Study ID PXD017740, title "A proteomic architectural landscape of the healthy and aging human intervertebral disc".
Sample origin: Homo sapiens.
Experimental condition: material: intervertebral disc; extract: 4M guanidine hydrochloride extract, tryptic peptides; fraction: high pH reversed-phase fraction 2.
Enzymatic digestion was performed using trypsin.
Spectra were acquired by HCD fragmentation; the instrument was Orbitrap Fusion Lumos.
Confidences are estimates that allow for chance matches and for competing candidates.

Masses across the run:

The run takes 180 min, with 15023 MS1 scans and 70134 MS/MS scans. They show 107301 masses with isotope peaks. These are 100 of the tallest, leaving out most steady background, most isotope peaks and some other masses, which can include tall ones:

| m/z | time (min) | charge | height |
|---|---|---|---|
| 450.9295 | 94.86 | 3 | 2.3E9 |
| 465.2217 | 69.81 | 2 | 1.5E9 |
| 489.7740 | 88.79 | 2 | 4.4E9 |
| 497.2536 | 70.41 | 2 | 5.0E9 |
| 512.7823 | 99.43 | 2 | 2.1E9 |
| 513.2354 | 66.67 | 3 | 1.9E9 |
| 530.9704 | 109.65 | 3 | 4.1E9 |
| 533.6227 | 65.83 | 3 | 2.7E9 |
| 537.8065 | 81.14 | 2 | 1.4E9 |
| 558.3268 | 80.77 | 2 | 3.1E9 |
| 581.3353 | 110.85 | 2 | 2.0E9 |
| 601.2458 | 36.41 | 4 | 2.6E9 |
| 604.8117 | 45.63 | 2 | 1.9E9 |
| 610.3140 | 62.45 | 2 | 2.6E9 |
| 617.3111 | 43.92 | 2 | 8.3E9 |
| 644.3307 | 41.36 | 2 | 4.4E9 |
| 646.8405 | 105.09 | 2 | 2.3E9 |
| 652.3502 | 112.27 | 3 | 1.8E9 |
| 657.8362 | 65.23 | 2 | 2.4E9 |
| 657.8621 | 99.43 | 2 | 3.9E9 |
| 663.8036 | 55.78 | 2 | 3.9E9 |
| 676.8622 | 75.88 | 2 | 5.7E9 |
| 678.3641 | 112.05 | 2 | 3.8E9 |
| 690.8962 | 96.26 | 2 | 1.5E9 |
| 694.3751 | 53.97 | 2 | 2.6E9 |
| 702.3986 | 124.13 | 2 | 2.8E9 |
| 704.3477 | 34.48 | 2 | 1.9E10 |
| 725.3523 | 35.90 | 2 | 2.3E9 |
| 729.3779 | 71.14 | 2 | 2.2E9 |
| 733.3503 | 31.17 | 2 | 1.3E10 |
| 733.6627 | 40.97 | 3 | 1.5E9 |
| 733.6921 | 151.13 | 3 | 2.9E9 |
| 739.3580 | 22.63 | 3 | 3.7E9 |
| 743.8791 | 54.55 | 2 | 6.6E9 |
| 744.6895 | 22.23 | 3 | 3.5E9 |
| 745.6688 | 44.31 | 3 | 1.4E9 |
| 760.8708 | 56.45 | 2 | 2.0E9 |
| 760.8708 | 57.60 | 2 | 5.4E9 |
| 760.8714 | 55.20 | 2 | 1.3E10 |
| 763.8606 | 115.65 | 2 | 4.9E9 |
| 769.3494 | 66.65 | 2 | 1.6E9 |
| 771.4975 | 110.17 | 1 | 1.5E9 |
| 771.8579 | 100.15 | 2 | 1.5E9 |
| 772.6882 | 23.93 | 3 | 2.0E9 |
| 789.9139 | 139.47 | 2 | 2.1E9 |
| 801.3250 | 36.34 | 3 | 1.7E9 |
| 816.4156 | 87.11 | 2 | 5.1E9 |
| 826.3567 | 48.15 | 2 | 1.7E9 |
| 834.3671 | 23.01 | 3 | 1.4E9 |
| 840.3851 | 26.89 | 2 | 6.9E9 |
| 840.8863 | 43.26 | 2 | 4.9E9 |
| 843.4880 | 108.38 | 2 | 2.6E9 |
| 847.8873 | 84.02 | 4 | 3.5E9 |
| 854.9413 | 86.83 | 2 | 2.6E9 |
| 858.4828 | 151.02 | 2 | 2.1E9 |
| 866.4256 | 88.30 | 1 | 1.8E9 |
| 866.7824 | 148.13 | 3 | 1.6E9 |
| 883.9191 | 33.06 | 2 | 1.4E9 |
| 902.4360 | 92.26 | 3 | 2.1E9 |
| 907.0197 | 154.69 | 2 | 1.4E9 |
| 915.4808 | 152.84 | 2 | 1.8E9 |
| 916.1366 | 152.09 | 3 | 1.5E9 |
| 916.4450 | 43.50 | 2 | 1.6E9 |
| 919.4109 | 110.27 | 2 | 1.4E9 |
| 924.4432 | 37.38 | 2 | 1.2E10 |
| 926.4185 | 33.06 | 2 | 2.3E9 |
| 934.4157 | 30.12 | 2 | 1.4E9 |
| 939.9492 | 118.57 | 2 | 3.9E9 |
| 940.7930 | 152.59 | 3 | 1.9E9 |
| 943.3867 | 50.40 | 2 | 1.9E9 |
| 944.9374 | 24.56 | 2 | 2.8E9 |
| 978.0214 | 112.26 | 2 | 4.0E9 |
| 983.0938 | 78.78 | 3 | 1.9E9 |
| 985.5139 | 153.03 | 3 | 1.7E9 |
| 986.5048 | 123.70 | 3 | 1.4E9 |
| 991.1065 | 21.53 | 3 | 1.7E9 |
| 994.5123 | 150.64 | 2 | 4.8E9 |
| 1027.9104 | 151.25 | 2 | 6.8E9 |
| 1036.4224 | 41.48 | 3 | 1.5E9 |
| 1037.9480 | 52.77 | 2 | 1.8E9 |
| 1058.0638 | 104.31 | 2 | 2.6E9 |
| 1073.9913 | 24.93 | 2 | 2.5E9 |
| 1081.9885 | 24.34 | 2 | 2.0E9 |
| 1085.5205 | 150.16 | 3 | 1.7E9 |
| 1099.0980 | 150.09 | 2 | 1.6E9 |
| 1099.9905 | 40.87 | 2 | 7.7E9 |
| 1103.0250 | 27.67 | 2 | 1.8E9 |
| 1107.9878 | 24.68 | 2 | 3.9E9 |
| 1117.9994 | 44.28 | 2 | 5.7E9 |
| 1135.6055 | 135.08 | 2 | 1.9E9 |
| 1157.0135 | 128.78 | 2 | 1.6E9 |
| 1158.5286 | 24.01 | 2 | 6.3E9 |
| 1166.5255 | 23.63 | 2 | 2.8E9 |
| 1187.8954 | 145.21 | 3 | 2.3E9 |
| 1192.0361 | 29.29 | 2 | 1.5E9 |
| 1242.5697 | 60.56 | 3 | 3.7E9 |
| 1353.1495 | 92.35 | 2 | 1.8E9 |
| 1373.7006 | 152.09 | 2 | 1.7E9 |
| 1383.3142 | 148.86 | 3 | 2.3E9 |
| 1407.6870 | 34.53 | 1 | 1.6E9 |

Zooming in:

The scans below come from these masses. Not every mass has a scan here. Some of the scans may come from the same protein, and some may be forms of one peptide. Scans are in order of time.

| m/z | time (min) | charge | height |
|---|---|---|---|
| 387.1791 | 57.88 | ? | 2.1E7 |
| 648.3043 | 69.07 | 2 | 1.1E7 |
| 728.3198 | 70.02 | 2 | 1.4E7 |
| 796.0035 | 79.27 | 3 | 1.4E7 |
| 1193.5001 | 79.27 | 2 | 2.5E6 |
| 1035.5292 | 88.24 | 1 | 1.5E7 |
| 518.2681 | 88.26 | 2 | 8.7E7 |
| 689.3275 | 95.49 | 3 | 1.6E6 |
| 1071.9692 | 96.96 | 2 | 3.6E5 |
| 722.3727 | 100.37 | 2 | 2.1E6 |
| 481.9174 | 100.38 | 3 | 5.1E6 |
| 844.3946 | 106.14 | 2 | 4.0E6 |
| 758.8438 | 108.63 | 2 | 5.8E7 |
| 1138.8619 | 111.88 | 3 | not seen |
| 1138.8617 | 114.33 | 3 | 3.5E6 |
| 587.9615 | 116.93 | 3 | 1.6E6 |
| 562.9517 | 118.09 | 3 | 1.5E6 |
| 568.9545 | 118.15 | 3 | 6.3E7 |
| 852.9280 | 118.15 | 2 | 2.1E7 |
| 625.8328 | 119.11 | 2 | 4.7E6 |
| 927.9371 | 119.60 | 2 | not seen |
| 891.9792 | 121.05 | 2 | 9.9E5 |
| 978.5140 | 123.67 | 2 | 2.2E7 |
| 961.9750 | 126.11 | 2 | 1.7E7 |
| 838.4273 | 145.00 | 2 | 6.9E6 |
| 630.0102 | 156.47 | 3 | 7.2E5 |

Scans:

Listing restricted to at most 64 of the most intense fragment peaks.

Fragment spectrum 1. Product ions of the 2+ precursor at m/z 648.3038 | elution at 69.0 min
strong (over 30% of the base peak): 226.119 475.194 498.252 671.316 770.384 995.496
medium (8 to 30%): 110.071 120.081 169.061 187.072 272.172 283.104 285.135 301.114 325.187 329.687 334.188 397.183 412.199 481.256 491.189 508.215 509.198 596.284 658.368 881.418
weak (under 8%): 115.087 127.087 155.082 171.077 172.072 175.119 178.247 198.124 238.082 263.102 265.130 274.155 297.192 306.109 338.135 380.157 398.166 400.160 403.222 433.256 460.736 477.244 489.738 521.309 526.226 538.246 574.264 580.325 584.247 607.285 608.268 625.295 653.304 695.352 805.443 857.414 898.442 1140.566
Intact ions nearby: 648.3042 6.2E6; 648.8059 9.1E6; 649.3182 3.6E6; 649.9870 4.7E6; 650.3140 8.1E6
Fragment matches: 338.135 is y3 +FDG | 475.194 is y4 +H | 574.264 is y5 +V | 671.316 is y6 +P | 770.384 is y7 +V | 898.442 is y8 +Q | 995.496 is y9 +P | 498.252 is y9++ | 187.072 is b2 +EG | 301.114 is b3 +N | 398.166 is b4 +P | 526.226 is b5 +Q | 625.295 is b6 +V | 653.304 is y6-H2O | 881.418 is y8-NH3 | 489.738 is y9-NH3++ | 169.061 is b2-H2O | 283.104 is b3-H2O | 380.157 is b4-H2O | 508.215 is b5-H2O | 509.198 is b5-NH3 | 607.285 is b6-H2O | 608.268 is b6-NH3 | 172.072 is internal GN | 198.124 is internal PQ-CO | 226.119 is internal PQ | 263.102 is internal FD | 285.135 is internal HF | 325.187 is internal PQV | 334.188 is internal PVH | 397.183 is internal GNPQ | 400.160 is internal HFD | 433.256 is internal VPVH | 481.256 is internal PVHF | 521.309 is internal PQVPV | 596.284 is internal PVHFD | 658.368 is internal PQVPVH | 110.071 is immonium H | 120.081 is immonium F
Peptide call: EGNPQVPVHFDG [confident, 99%]
From: Ribonuclease 4 (RNASE4, P34096)

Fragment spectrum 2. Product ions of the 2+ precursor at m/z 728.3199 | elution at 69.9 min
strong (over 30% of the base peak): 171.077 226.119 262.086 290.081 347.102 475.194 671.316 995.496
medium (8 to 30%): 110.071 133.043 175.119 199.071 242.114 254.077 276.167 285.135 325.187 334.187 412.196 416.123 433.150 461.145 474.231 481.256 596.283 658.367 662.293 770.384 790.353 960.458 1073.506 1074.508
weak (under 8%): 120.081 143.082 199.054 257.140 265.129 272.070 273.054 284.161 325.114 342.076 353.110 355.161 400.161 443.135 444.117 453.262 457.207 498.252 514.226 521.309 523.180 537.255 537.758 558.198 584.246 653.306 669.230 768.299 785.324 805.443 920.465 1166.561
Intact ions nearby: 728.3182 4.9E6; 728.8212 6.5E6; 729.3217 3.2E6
Compared with scan 1, this peptide measures about 160.03 Da heavier. Shared peaks include that scan's y4, y6, y7, y9 and y9++. Moved by the same mass: that scan's b2 to 347.102 (b3 here), b3 to 461.145 (b4 here), b4 to 558.198 (b5 here), b6 to 785.324 (b7 here).
Fragment matches: 475.194 is y4 | 671.316 is y6 +PV | 770.384 is y7 +V | 995.496 is y9 +PQ | 498.252 is y9++ | 1166.561 is y11 +GN | 290.081 is b2 +C[+57.0215]E | 347.102 is b3 +G | 461.145 is b4 +N | 558.198 is b5 +P | 785.324 is b7 +QV | 653.306 is y6-H2O | 272.070 is b2-H2O | 443.135 is b4-H2O | 444.117 is b4-NH3 | 669.230 is b6-NH3 | 768.299 is b7-NH3 | 133.043 is a1 | 262.086 is a2 | 433.150 is a4 | 226.119 is internal PQ | 257.140 is internal HF-CO | 285.135 is internal HF | 325.187 is internal PQV | 334.187 is internal PVH | 400.161 is internal HFD | 481.256 is internal PVHF | 521.309 is internal PQVPV | 596.283 is internal PVHFD | 658.367 is internal PQVPVH | 110.071 is immonium H | 120.081 is immonium F
Peptide call: C[+57.0215]EGNPQVPVHFDG [confident, 99%]
From: Ribonuclease 4 (RNASE4, P34096)

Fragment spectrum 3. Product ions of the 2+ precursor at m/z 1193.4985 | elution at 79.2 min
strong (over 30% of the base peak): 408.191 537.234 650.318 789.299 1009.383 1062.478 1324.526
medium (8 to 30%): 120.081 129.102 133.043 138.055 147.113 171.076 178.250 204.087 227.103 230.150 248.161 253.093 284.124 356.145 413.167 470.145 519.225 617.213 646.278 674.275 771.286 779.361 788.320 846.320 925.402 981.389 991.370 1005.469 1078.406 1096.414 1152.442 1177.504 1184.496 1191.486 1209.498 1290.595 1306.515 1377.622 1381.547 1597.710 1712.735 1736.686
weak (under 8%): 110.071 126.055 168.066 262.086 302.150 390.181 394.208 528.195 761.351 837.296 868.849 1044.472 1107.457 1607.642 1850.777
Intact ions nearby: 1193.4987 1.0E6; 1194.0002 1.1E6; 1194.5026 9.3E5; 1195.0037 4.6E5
Fragment matches: 147.113 is y1 +K | 248.161 is y2 +T | 408.191 is y3 +C[+57.0215] | 537.234 is y4 +E | 650.318 is y5 +I | 779.361 is y6 +E | 1062.478 is y9 +GPE | 1177.504 is y10 +D | 1290.595 is y11 +L | 1377.622 is y12 +S | 1597.710 is y14 +GY | 1712.735 is y15 +D | 1107.457 is y19++ | 674.275 is b6 | 789.299 is b7 +D | 846.320 is b8 +G | 1009.383 is b9 +Y | 1096.414 is b10 +S | 1209.498 is b11 +L | 1324.526 is b12 +D | 1381.547 is b13 +G | 1607.642 is b15 +PE | 1736.686 is b16 +E | 868.849 is b16++ | 129.102 is y1-H2O | 230.150 is y2-H2O | 390.181 is y3-H2O | 519.225 is y4-H2O | 761.351 is y6-H2O | 1044.472 is y9-H2O | 302.150 is b3-H2O | 771.286 is b7-H2O | 991.370 is b9-H2O | 1078.406 is b10-H2O | 1191.486 is b11-H2O | 1306.515 is b12-H2O | 646.278 is a6 | 981.389 is a9 | 1184.496 is precursor-H2O++ | 227.103 is internal PE | 253.093 is internal HD | 262.086 is internal C[+57.0215]T | 284.124 is internal GPE | 356.145 is internal PEE | 413.167 is internal GPEE | 470.145 is internal GC[+57.0215]HD | 110.071 is immonium H | 120.081 is immonium F | 133.043 is immonium C(cam)
Peptide call: ATFGC[+57.0215]HDGYSLDGPEEIEC[+57.0215]TK [confident, 99%]
From: Beta-2-glycoprotein 1 (APOH, P02749)

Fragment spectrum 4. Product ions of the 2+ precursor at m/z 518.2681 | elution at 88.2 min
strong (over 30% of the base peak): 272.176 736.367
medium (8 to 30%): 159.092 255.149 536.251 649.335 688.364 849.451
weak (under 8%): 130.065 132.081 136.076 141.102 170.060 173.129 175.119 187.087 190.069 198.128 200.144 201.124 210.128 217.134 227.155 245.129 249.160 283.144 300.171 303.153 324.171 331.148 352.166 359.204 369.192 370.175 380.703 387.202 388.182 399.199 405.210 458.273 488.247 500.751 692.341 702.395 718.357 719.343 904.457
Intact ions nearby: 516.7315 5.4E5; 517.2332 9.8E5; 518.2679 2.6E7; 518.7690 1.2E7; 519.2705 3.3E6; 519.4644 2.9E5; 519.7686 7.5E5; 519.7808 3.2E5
Fragment matches: 175.119 is y1 +R | 405.210 is y3 +TE | 536.251 is y4 +M | 649.335 is y5 +I | 736.367 is y6 +S | 849.451 is y7 +I | 300.171 is b2 +WI | 387.202 is b3 +S | 388.182 is y3-NH3 | 718.357 is y6-H2O | 719.343 is y6-NH3 | 369.192 is b3-H2O | 272.176 is a2 | 359.204 is a3 | 173.129 is internal IS-CO | 201.124 is internal IS | 159.092 is immonium W
Peptide call: WISIMTER [confident, 99%]
From: Annexin A2 (ANXA2, P07355) (or a close relative)

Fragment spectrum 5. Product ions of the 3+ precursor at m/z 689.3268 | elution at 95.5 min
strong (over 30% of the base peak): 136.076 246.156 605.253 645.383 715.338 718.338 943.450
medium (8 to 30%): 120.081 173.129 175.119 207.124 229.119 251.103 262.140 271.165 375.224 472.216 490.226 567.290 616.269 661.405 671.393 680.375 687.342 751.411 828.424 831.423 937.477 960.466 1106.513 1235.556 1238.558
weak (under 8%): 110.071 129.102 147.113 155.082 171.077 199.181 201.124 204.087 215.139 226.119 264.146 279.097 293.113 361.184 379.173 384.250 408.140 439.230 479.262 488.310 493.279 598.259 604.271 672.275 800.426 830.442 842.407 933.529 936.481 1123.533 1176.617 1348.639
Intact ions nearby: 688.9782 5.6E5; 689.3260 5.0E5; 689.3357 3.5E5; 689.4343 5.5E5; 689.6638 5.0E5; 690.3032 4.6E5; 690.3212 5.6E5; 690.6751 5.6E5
Fragment matches: 175.119 is y1 +R | 246.156 is y2 +A | 361.184 is y3 +D | 490.226 is y4 +Q[+0.9840] | 605.253 is y5 +D | 718.338 is y6 +I | 831.423 is y7 +L | 960.466 is y8 +E | 1123.533 is y9 +Y | 1238.558 is y10 +D | 472.216 is b4 | 616.269 is b6 +GS | 715.338 is b7 +V | 828.424 is b8 +I | 943.450 is b9 +D | 1106.513 is b10 +Y | 1235.556 is b11 +E | 1348.639 is b12 +L | 598.259 is b6-H2O | 687.342 is a7 | 800.426 is a8 | 201.124 is internal ID-CO | 229.119 is internal ID | 251.103 is internal DY-CO | 279.097 is internal DY | 293.113 is internal YE | 408.140 is internal DYE | 136.076 is immonium Y
Peptide call: RAEDGSVIDYELIDQ[+0.9840]DAR [confident, 99%]
From: Annexin A2 (ANXA2, P07355)

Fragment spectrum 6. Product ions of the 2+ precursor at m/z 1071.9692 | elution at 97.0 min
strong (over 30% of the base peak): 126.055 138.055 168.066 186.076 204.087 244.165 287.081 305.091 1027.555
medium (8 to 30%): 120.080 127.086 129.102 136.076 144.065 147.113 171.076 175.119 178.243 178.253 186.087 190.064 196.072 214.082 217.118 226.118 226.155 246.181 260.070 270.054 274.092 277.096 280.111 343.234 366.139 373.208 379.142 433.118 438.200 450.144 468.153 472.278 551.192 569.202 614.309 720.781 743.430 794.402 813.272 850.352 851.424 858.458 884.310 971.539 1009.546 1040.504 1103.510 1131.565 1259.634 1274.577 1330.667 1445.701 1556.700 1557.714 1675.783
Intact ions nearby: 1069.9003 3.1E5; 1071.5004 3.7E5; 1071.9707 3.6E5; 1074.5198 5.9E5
Fragment matches: 147.113 is y1 +K | 244.165 is y2 +P | 343.234 is y3 +V | 472.278 is y4 +E | 743.430 is y7 +GTI | 858.458 is y8 +D | 971.539 is y9 +I | 1131.565 is y10 +C[+57.0215] | 1259.634 is y11 +Q | 1330.667 is y12 +A | 1445.701 is y13 +D | 1675.783 is y15 +TE | 305.091 is b2 +[+57.0215]-C[+57.0215]S | 468.153 is b3 +Y | 569.202 is b4 +T | 813.272 is b6 +ED | 884.310 is b7 +A | 129.102 is y1-H2O | 226.155 is y2-H2O | 1557.714 is y14-NH3 | 287.081 is b2-H2O | 450.144 is b3-H2O | 551.192 is b4-H2O | 190.064 is a1 | 277.096 is a2 | 136.076 is immonium Y
Peptide call: [+57.0215]-C[+57.0215]SYTEDAQC[+57.0215]IDGTIEVPK [likely, 75%]
From: Beta-2-glycoprotein 1 (APOH, P02749), if the peptide is right

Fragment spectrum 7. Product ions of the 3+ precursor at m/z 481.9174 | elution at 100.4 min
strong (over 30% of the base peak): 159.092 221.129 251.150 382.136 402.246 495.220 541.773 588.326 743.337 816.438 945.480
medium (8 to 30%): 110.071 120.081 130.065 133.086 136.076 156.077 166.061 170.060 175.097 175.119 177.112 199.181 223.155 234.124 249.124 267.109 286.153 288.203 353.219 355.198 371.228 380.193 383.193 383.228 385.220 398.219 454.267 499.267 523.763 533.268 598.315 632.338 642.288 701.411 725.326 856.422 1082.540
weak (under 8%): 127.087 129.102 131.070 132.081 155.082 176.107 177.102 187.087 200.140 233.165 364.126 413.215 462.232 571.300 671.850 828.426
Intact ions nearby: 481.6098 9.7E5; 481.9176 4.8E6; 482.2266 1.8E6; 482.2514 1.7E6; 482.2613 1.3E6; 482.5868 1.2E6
Fragment matches: 175.119 is y1 +R | 288.203 is y2 +I | 402.246 is y3 +N | 588.326 is y4 +W | 701.411 is y5 +I | 816.438 is y6 +D | 945.480 is y7 +E | 1082.540 is y8 +H | 541.773 is y8++ | 598.315 is y9++ +I | 671.850 is y10++ +F | 249.124 is b2 +TF | 499.267 is b4 +IH | 743.337 is b6 +ED | 856.422 is b7 +I | 385.220 is y3-NH3 | 571.300 is y4-NH3 | 286.153 is y4-NH3++ | 725.326 is b6-H2O | 221.129 is a2 | 828.426 is a7 | 223.155 is internal IH-CO | 251.150 is internal IH | 267.109 is internal HE | 364.126 is internal HED-H2O | 380.193 is internal IHE | 382.136 is internal HED | 398.219 is internal FIH | 495.220 is internal IHED | 110.071 is immonium H | 120.081 is immonium F | 159.092 is immonium W
Peptide call: TFIHEDIWNIR [confident, 99%]
From: Ribonuclease 4 (RNASE4, P34096)

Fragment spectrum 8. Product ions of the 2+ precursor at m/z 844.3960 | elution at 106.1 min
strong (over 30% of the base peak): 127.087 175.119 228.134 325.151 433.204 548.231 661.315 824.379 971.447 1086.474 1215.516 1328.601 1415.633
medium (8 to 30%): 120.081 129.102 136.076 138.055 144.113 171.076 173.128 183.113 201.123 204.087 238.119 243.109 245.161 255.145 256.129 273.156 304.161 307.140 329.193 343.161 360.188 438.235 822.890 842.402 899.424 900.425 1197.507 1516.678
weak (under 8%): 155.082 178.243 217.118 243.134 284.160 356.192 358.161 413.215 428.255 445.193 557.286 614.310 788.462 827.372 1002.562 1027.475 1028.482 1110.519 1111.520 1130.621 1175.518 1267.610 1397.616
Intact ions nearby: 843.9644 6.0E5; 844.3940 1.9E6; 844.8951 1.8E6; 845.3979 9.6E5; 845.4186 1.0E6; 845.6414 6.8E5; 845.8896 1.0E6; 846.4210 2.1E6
Fragment matches: 175.119 is y1 +R | 304.161 is y2 +E | 433.204 is y3 +E | 548.231 is y4 +D | 661.315 is y5 +L | 824.379 is y6 +Y | 971.447 is y7 +F | 1086.474 is y8 +D | 1215.516 is y9 +E | 1328.601 is y10 +L | 1415.633 is y11 +S | 1516.678 is y12 +T | 273.156 is b2 +K[+43.0058]T | 360.188 is b3 +S | 1027.475 is b8 | 1197.507 is y9-H2O | 1397.616 is y11-H2O | 255.145 is b2-H2O | 256.129 is b2-NH3 | 343.161 is b3-NH3 | 144.113 is a1 | 245.161 is a2 | 173.128 is internal SL-CO | 183.113 is internal SL-H2O | 201.123 is internal SL | 243.134 is internal LE | 358.161 is internal LED | 445.193 is internal SLED | 120.081 is immonium F | 136.076 is immonium Y | 1028.482 is b8 M+1
Peptide call: K[+43.0058]TSLEDFYLDEER [possible, 55%]; else [+43.0058]-KTSLEDFYLDEER [unlikely, 35%]
The site of the modification is ambiguous.
From: Pigment epithelium-derived factor (SERPINF1, P36955)

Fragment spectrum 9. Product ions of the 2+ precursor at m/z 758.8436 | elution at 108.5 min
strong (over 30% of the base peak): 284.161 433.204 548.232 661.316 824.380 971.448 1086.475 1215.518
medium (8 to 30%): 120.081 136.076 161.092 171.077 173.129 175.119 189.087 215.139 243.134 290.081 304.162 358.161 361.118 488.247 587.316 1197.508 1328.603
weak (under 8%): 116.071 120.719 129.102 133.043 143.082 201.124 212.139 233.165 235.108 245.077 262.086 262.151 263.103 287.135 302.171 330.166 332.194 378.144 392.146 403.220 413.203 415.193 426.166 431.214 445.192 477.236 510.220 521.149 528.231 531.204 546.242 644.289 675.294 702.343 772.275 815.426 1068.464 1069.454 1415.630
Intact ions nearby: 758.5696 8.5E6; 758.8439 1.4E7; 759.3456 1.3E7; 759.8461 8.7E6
Fragment matches: 175.119 is y1 +R | 304.162 is y2 +E | 433.204 is y3 +E | 548.232 is y4 +D | 661.316 is y5 +L | 824.380 is y6 +Y | 971.448 is y7 +F | 1086.475 is y8 +D | 1215.518 is y9 +E | 1328.603 is y10 +L | 1415.630 is y11 +S | 189.087 is b2 +TS | 302.171 is b3 +L | 431.214 is b4 +E | 546.242 is b5 +D | 287.135 is y2-NH3 | 415.193 is y3-H2O | 531.204 is y4-NH3 | 644.289 is y5-NH3 | 1068.464 is y8-H2O | 1069.454 is y8-NH3 | 1197.508 is y9-H2O | 171.077 is b2-H2O | 284.161 is b3-H2O | 413.203 is b4-H2O | 528.231 is b5-H2O | 675.294 is b6-H2O | 161.092 is a2 | 403.220 is a4 | 173.129 is internal SL-CO | 201.124 is internal SL | 215.139 is internal LE-CO | 235.108 is internal DF-CO | 243.134 is internal LE | 245.077 is internal ED | 263.103 is internal DF | 330.166 is internal SLE | 358.161 is internal LED | 392.146 is internal EDF | 426.166 is internal DFY | 445.192 is internal SLED | 120.081 is immonium F | 136.076 is immonium Y
Peptide call: TSLEDFYLDEER [confident, 99%]
From: Pigment epithelium-derived factor (SERPINF1, P36955)

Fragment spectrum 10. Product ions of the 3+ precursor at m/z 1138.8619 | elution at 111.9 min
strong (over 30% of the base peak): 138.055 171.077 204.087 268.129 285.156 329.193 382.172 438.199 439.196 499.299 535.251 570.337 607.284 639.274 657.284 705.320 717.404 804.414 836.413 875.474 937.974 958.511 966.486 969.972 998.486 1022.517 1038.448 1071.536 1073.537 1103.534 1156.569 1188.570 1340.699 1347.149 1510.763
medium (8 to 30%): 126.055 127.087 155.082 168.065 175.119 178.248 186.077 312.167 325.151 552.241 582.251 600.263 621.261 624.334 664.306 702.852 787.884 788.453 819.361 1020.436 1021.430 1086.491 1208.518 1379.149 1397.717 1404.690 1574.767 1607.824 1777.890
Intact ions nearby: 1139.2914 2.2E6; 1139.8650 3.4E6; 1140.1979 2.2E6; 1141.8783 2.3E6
Fragment matches: none made
Peptide call: no reliable match

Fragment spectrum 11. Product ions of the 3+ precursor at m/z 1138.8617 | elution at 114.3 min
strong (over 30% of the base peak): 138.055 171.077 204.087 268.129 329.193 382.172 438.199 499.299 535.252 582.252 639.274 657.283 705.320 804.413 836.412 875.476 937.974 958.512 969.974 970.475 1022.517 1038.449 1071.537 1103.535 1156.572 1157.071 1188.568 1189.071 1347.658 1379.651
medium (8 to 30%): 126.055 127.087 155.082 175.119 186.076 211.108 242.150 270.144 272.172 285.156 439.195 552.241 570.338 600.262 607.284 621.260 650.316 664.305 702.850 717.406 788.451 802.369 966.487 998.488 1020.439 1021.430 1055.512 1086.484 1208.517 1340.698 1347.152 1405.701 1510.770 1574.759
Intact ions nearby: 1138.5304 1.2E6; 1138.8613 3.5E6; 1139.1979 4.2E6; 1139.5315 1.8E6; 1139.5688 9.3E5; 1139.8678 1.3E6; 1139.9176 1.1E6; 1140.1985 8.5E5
Fragment matches: none made
Peptide call: no reliable match

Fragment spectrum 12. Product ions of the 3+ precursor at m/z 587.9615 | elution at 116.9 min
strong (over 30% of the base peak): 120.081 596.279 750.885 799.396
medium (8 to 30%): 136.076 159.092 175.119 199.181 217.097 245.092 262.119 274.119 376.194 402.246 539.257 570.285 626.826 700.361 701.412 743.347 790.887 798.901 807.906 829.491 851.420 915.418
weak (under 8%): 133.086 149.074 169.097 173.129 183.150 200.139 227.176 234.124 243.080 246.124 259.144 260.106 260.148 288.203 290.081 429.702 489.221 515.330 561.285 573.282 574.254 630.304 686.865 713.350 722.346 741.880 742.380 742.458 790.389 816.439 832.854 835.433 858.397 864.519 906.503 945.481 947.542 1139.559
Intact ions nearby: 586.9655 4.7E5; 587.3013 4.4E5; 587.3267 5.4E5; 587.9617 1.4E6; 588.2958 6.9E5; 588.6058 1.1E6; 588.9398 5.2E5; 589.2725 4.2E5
Relative to scan 7, the neutral mass is about 318.13 Da heavier. Recurring here: that scan's y1, y2, y3, y5, y6 and y7.
Fragment matches: 175.119 is y1 +R | 288.203 is y2 +I | 402.246 is y3 +N | 701.412 is y5 +IW | 816.439 is y6 +D | 945.481 is y7 +E | 1139.559 is y8 +H[+57.0215] | 570.285 is y8++ | 626.826 is y9++ +I | 700.361 is y10++ +F | 750.885 is y11++ +T | 807.906 is y12++ +N | 262.119 is b2 +FN | 741.880 is y11-H2O++ | 798.901 is y12-H2O++ | 245.092 is b2-NH3 | 799.396 is b6-H2O | 234.124 is a2 | 120.081 is immonium F | 159.092 is immonium W | 742.380 is y11-H2O++ M+1
Peptide call: FNTFIH[+57.0215]EDIWNIR [probable, 85%]
From: Ribonuclease 4 (RNASE4, P34096)

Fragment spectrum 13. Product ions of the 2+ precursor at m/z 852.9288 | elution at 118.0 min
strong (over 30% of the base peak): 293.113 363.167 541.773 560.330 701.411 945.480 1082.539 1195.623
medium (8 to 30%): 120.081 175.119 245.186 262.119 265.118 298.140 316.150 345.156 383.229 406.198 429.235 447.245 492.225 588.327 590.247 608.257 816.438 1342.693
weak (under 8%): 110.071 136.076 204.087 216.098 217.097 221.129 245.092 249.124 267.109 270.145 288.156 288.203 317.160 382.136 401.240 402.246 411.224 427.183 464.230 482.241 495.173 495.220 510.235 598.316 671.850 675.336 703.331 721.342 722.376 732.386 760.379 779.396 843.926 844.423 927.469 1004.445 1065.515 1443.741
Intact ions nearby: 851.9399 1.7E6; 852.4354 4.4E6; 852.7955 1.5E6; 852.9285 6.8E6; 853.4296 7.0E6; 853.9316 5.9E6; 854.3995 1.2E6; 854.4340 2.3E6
Relative to scan 12, this peptide measures about 57.02 Da lighter. Shared peaks include scan 12's b2, y1, y2, y3, y5, y6 and y7. Shifted by that mass, divided by the ion's charge: that scan's y8 to 1082.539, y8++ to 541.773, y9++ to 598.316, y10++ to 671.850, y11++ to 722.376.
Fragment matches: 175.119 is y1 +R | 288.203 is y2 +I | 402.246 is y3 +N | 588.327 is y4 +W | 701.411 is y5 +I | 816.438 is y6 +D | 945.480 is y7 +E | 1082.539 is y8 +H | 541.773 is y8++ | 1195.623 is y9 +I | 598.316 is y9++ | 1342.693 is y10 +F | 671.850 is y10++ | 1443.741 is y11 +T | 722.376 is y11++ | 779.396 is y12++ +N | 262.119 is b2 +FN | 363.167 is b3 +T | 510.235 is b4 +F | 760.379 is b6 +IH | 1004.445 is b8 +ED | 927.469 is y7-H2O | 1065.515 is y8-NH3 | 245.092 is b2-NH3 | 345.156 is b3-H2O | 492.225 is b4-H2O | 482.241 is a4 | 732.386 is a6 | 843.926 is precursor-H2O++ | 844.423 is precursor-NH3++ | 216.098 is internal NT | 221.129 is internal TF-CO | 249.124 is internal TF | 267.109 is internal HE | 382.136 is internal HED | 495.220 is internal IHED | 110.071 is immonium H | 120.081 is immonium F
Peptide call: FNTFIHEDIWNIR [confident, 99%]
From: Ribonuclease 4 (RNASE4, P34096)

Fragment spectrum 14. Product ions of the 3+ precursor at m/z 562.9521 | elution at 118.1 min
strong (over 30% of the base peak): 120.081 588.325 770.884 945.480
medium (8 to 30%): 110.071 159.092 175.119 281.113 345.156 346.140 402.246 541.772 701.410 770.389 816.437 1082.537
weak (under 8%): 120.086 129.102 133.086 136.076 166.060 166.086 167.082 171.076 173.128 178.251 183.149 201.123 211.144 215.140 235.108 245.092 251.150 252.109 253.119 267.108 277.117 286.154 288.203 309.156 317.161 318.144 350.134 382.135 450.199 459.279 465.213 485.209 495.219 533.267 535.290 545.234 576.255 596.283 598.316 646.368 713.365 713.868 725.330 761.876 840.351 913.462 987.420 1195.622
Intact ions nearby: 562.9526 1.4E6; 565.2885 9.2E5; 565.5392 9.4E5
Relative to scan 13, this peptide measures about 18.01 Da lighter. Shared peaks include that scan's y4, y5, y6, y7, y8, y8++, y9 and y9++. Shifted by that mass, divided by the ion's charge: scan 13's b3 to 345.156, y11++ to 713.365, y12++ to 770.389.
Fragment matches: 175.119 is y1 +R | 288.203 is y2 +I | 402.246 is y3 +N | 588.325 is y4 +W | 701.410 is y5 +I | 816.437 is y6 +D | 945.480 is y7 +E | 1082.537 is y8 +H | 541.772 is y8++ | 1195.622 is y9 +I | 598.316 is y9++ | 713.365 is y11++ +T[-18.0106]F | 770.389 is y12++ +N | 345.156 is b3 +FNT[-18.0106] | 286.154 is y4-NH3++ | 761.876 is y12-NH3++ | 245.092 is b2-NH3 | 485.209 is b8-NH3++ | 317.161 is a3 | 251.150 is internal IH | 267.108 is internal HE | 382.135 is internal HED | 495.219 is internal IHED | 110.071 is immonium H | 120.081 is immonium F | 159.092 is immonium W | 713.868 is y11++ M+1
Peptide call: FNT[-18.0106]FIHEDIWNIR [likely, 80%]
From: Ribonuclease 4 (RNASE4, P34096), if the peptide is right

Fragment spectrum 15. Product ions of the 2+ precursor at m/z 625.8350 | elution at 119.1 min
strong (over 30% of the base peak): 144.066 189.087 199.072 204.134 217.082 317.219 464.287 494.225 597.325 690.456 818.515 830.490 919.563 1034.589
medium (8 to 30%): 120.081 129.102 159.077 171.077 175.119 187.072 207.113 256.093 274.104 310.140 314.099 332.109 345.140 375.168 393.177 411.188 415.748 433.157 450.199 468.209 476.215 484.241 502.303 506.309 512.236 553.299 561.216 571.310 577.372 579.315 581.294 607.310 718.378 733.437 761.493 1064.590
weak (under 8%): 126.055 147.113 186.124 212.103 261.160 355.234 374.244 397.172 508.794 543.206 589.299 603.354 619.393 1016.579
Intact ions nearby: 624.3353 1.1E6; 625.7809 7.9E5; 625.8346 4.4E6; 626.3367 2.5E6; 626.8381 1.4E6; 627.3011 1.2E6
Fragment matches: 147.113 is y1 +K | 204.134 is y2 +G | 317.219 is y3 +I | 464.287 is y4 +F | 577.372 is y5 +L | 690.456 is y6 +L | 761.493 is y7 +A | 818.515 is y8 +G | 919.563 is y9 +T | 1034.589 is y10 +D | 217.082 is b2 +DT | 332.109 is b3 +D | 433.157 is b4 +T | 561.216 is b6 +GA | 129.102 is y1-H2O | 186.124 is y2-H2O | 1016.579 is y10-H2O | 508.794 is y10-H2O++ | 199.072 is b2-H2O | 314.099 is b3-H2O | 543.206 is b6-H2O | 189.087 is a2 | 159.077 is internal TG | 256.093 is internal DTG-H2O | 261.160 is internal LF | 274.104 is internal DTG | 345.140 is internal DTGA | 355.234 is internal GALL | 374.244 is internal LLF | 120.081 is immonium F
Peptide call: DTDTGALLFIGK [confident, 99%]
From: Pigment epithelium-derived factor (SERPINF1, P36955)

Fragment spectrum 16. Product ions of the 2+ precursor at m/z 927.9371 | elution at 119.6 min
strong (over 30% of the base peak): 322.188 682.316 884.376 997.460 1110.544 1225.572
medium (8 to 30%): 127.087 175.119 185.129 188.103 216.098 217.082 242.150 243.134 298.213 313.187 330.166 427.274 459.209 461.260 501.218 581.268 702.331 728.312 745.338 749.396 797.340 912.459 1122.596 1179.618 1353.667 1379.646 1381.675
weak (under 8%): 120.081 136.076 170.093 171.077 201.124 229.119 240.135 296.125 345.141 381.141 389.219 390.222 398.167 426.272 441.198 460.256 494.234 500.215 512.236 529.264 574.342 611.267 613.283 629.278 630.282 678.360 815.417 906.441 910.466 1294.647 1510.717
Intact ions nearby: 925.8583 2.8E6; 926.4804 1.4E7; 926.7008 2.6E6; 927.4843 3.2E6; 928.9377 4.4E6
Fragment matches: 175.119 is y1 +R | 322.188 is y2 +F | 494.234 is y4 +GD | 581.268 is y5 +S | 682.316 is y6 +T | 797.340 is y7 +D | 884.376 is y8 +S | 997.460 is y9 +I | 1110.544 is y10 +I | 1225.572 is y11 +D | 613.283 is y11++ | 217.082 is b2 +TD | 330.166 is b3 +L | 459.209 is b4 +E | 745.338 is b6 +K[+43.0058]D | 1379.646 is y12-NH3 | 441.198 is b4-H2O | 728.312 is b6-NH3 | 201.124 is internal IS | 229.119 is internal DL | 243.134 is internal LE | 529.264 is internal DLEK[+43.0058] | 120.081 is immonium F
Peptide call: TDLEK[+43.0058]DIISDTSGDFR [probable, 90%]
From: Annexin A2 (ANXA2, P07355) (or a close relative)

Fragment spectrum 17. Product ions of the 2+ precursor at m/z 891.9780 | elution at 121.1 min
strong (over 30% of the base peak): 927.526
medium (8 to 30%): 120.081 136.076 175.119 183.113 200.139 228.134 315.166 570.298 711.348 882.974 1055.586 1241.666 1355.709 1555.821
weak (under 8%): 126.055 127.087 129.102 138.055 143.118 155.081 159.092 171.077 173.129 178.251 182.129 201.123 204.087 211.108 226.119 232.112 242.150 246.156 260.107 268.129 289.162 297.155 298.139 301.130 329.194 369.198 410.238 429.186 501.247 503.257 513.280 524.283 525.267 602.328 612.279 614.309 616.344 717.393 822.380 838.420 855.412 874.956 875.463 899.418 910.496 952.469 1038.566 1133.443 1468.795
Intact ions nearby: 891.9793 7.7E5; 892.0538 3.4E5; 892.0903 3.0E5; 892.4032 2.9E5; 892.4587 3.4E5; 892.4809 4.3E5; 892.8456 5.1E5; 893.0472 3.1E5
Fragment matches: 175.119 is y1 +R | 246.156 is y2 +A | 503.257 is y4 +QE | 616.344 is y5 +L | 717.393 is y6 +T | 927.526 is y8 +PL | 1055.586 is y9 +Q | 1241.666 is y10 +W | 1355.709 is y11 +N | 1468.795 is y12 +L | 1555.821 is y13 +S | 228.134 is b2 +QV | 315.166 is b3 +S | 910.496 is y8-NH3 | 1038.566 is y9-NH3 | 211.108 is b2-NH3 | 297.155 is b3-H2O | 298.139 is b3-NH3 | 410.238 is b4-H2O | 524.283 is b5-H2O | 525.267 is b5-NH3 | 711.348 is b6-NH3 | 838.420 is b7-H2O | 200.139 is a2 | 882.974 is precursor-H2O++ | 173.129 is internal SL-CO | 183.113 is internal SL-H2O | 201.123 is internal SL | 226.119 is internal QP | 242.150 is internal LQ | 301.130 is internal NW | 429.186 is internal NWQ | 501.247 is internal SLNW | 159.092 is immonium W
Peptide call: QVSLNWQPLTLQEAR [confident, 99%]
From: Latent-transforming growth factor beta-binding protein 4 (LTBP4, Q8N2S1)

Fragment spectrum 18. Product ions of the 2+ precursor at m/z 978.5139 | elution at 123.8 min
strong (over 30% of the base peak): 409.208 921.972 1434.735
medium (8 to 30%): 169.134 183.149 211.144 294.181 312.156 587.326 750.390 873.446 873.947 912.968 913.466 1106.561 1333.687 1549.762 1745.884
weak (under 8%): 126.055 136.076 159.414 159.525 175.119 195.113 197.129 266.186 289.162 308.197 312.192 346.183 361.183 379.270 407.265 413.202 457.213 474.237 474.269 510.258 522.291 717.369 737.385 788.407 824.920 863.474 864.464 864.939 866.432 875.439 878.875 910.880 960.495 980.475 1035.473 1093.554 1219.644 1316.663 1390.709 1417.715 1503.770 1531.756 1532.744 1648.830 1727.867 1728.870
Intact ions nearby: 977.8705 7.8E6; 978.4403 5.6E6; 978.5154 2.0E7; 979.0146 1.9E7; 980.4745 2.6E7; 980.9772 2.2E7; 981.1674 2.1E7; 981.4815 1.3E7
Fragment matches: 175.119 is y1 +R | 474.269 is y4 +ALD | 1648.830 is y14 | 824.920 is y14++ | 1745.884 is y15 +P | 873.446 is y15++ | 921.972 is y16++ +P | 211.144 is b2 +IP | 308.197 is b3 +P | 1727.867 is y15-H2O | 1728.870 is y15-NH3 | 864.939 is y15-NH3++ | 912.968 is y16-H2O++ | 913.466 is y16-NH3++ | 183.149 is a2 | 873.947 is y15++ M+1
Peptide call: IPPC[+57.0215]KGITEETQKALDR [probable, 90%]
From: Mediator of RNA polymerase II transcription subunit 14 (MED14, O60244)
Likely also present: IPPVNTNLENLYLQGNR [z=2] - 289.162 is y2 | 346.183 is y3 | 407.265 is b4 | 587.326 is y5 | 750.390 is y6 | 863.474 is y7 | 1106.561 is y9 | 1219.644 is y10 | 1333.687 is y11 | 1434.735 is y12

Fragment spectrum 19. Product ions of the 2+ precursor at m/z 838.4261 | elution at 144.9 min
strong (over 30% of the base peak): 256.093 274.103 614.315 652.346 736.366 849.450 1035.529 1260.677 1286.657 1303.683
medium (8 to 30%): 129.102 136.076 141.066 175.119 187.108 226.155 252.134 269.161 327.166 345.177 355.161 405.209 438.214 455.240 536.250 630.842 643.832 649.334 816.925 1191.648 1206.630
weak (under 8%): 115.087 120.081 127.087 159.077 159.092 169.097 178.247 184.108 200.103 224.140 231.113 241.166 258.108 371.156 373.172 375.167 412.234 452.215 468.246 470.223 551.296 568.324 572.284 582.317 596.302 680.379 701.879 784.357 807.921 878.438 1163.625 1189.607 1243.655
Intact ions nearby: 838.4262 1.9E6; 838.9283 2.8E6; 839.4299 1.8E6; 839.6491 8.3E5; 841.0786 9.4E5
Against scan 4, the neutral mass is about 640.32 Da heavier. Shared peaks include that scan's y1, y3, y4, y5, y6 and y7.
Fragment matches: 175.119 is y1 +R | 405.209 is y3 +TE | 536.250 is y4 +M | 649.334 is y5 +I | 736.366 is y6 +S | 849.450 is y7 +I | 1035.529 is y8 +W | 1206.630 is y9 +K[+43.0058] | 1303.683 is y10 +P | 652.346 is y10++ | 701.879 is y11++ +V | 159.077 is b2 +GT | 274.103 is b3 +D | 373.172 is b4 +V | 470.223 is b5 +P | 1189.607 is y9-NH3 | 1286.657 is y10-NH3 | 643.832 is y10-NH3++ | 141.066 is b2-H2O | 256.093 is b3-H2O | 355.161 is b4-H2O | 452.215 is b5-H2O | 345.177 is a4 | 241.166 is internal PK[+43.0058]-CO | 269.161 is internal PK[+43.0058] | 455.240 is internal PK[+43.0058]W | 568.324 is internal PK[+43.0058]WI | 159.092 is immonium W
Peptide call: GTDVPK[+43.0058]WISIMTER [probable, 90%]
From: Annexin A2 (ANXA2, P07355) (or a close relative)

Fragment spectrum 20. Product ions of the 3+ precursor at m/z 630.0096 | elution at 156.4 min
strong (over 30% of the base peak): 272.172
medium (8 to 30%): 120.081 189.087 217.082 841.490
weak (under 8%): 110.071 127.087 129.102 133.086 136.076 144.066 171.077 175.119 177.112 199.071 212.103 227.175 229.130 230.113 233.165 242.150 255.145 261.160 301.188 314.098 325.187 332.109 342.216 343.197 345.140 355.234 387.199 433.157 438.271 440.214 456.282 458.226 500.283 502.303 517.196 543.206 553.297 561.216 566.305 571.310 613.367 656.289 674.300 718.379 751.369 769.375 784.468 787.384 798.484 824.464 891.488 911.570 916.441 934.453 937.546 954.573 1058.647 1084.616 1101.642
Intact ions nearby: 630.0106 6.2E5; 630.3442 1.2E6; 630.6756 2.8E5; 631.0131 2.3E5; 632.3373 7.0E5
Against scan 15, this peptide measures about 637.35 Da heavier. Recurring here: that scan's b2, b3, b4 and b6. Shifted by that mass: that scan's y1 to 784.468 (y6 here), y2 to 841.490 (y7 here), y3 to 954.573 (y8 here), y4 to 1101.642 (y9 here).
Fragment matches: 175.119 is y1 +R | 272.172 is y2 +P | 387.199 is y3 +D | 500.283 is y4 +L | 613.367 is y5 +I | 784.468 is y6 +K[+43.0058] | 841.490 is y7 +G | 954.573 is y8 +I | 1101.642 is y9 +F | 217.082 is b2 +DT | 332.109 is b3 +D | 433.157 is b4 +T | 561.216 is b6 +GA | 674.300 is b7 +L | 787.384 is b8 +L | 934.453 is b9 +F | 255.145 is y2-NH3 | 824.464 is y7-NH3 | 937.546 is y8-NH3 | 1084.616 is y9-NH3 | 199.071 is b2-H2O | 314.098 is b3-H2O | 543.206 is b6-H2O | 656.289 is b7-H2O | 769.375 is b8-H2O | 916.441 is b9-H2O | 189.087 is a2 | 212.103 is internal TGA-H2O | 227.175 is internal LL | 229.130 is internal GK[+43.0058] | 230.113 is internal TGA | 233.165 is internal LF-CO | 242.150 is internal GAL | 261.160 is internal LF | 342.216 is internal IGK[+43.0058] | 343.197 is internal TGAL | 345.140 is internal DTGA | 355.234 is internal GALL | 120.081 is immonium F
Peptide call: DTDTGALLFIGK[+43.0058]ILDPR [probable, 90%]
From: Pigment epithelium-derived factor (SERPINF1, P36955)

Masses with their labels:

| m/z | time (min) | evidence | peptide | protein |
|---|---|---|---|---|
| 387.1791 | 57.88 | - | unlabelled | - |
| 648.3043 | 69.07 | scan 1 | EGNPQVPVHFDG | RNASE4 |
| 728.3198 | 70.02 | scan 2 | C[+57.0215]EGNPQVPVHFDG | RNASE4 |
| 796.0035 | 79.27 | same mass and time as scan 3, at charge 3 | ATFGC[+57.0215]HDGYSLDGPEEIEC[+57.0215]TK | APOH |
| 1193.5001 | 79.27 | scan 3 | ATFGC[+57.0215]HDGYSLDGPEEIEC[+57.0215]TK | APOH |
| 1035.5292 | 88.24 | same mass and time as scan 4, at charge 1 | WISIMTER | ANXA2 (or a close relative) |
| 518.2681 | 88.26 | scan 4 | WISIMTER | ANXA2 (or a close relative) |
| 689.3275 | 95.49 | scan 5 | RAEDGSVIDYELIDQ[+0.9840]DAR | ANXA2 |
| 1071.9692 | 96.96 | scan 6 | [+57.0215]-C[+57.0215]SYTEDAQC[+57.0215]IDGTIEVPK (uncertain) | APOH, if the peptide is right |
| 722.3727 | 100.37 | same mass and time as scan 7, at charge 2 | TFIHEDIWNIR | RNASE4 |
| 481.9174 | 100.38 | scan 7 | TFIHEDIWNIR | RNASE4 |
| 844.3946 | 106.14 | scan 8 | K[+43.0058]TSLEDFYLDEER (site uncertain) | SERPINF1 |
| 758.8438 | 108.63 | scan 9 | TSLEDFYLDEER | SERPINF1 |
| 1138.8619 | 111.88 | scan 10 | unlabelled | - |
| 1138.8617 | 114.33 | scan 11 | unlabelled | - |
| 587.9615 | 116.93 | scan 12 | FNTFIH[+57.0215]EDIWNIR | RNASE4 |
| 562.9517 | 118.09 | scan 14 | FNT[-18.0106]FIHEDIWNIR (uncertain) | RNASE4, if the peptide is right |
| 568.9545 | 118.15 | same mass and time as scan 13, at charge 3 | FNTFIHEDIWNIR | RNASE4 |
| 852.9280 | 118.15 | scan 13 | FNTFIHEDIWNIR | RNASE4 |
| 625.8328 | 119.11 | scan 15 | DTDTGALLFIGK | SERPINF1 |
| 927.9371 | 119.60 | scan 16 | TDLEK[+43.0058]DIISDTSGDFR | ANXA2 (or a close relative) |
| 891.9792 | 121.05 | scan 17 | QVSLNWQPLTLQEAR | LTBP4 |
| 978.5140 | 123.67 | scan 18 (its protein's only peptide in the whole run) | IPPC[+57.0215]KGITEETQKALDR | MED14 (rests on one peptide) |
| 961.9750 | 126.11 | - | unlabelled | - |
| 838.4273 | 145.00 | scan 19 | GTDVPK[+43.0058]WISIMTER | ANXA2 (or a close relative) |
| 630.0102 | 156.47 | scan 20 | DTDTGALLFIGK[+43.0058]ILDPR | SERPINF1 |

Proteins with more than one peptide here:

- Scans 1, 2, 7, 12 and 13: 4 peptides of Ribonuclease 4 (RNASE4, P34096). These scans cover residues 70-82 and 135-147 of its 147 residues. Scan 14 may belong here too.
- Scans 4, 5, 16 and 19: 4 peptides of Annexin A2 (ANXA2, P07355). These scans cover residues 153-168, 179-196 and 207-220 of its 339 residues. 3 of the peptides could also come from a close relative.
- Scans 8, 9, 15 and 20: 4 peptides of Pigment epithelium-derived factor (SERPINF1, P36955). These scans cover residues 225-237 and 400-416 of its 418 residues.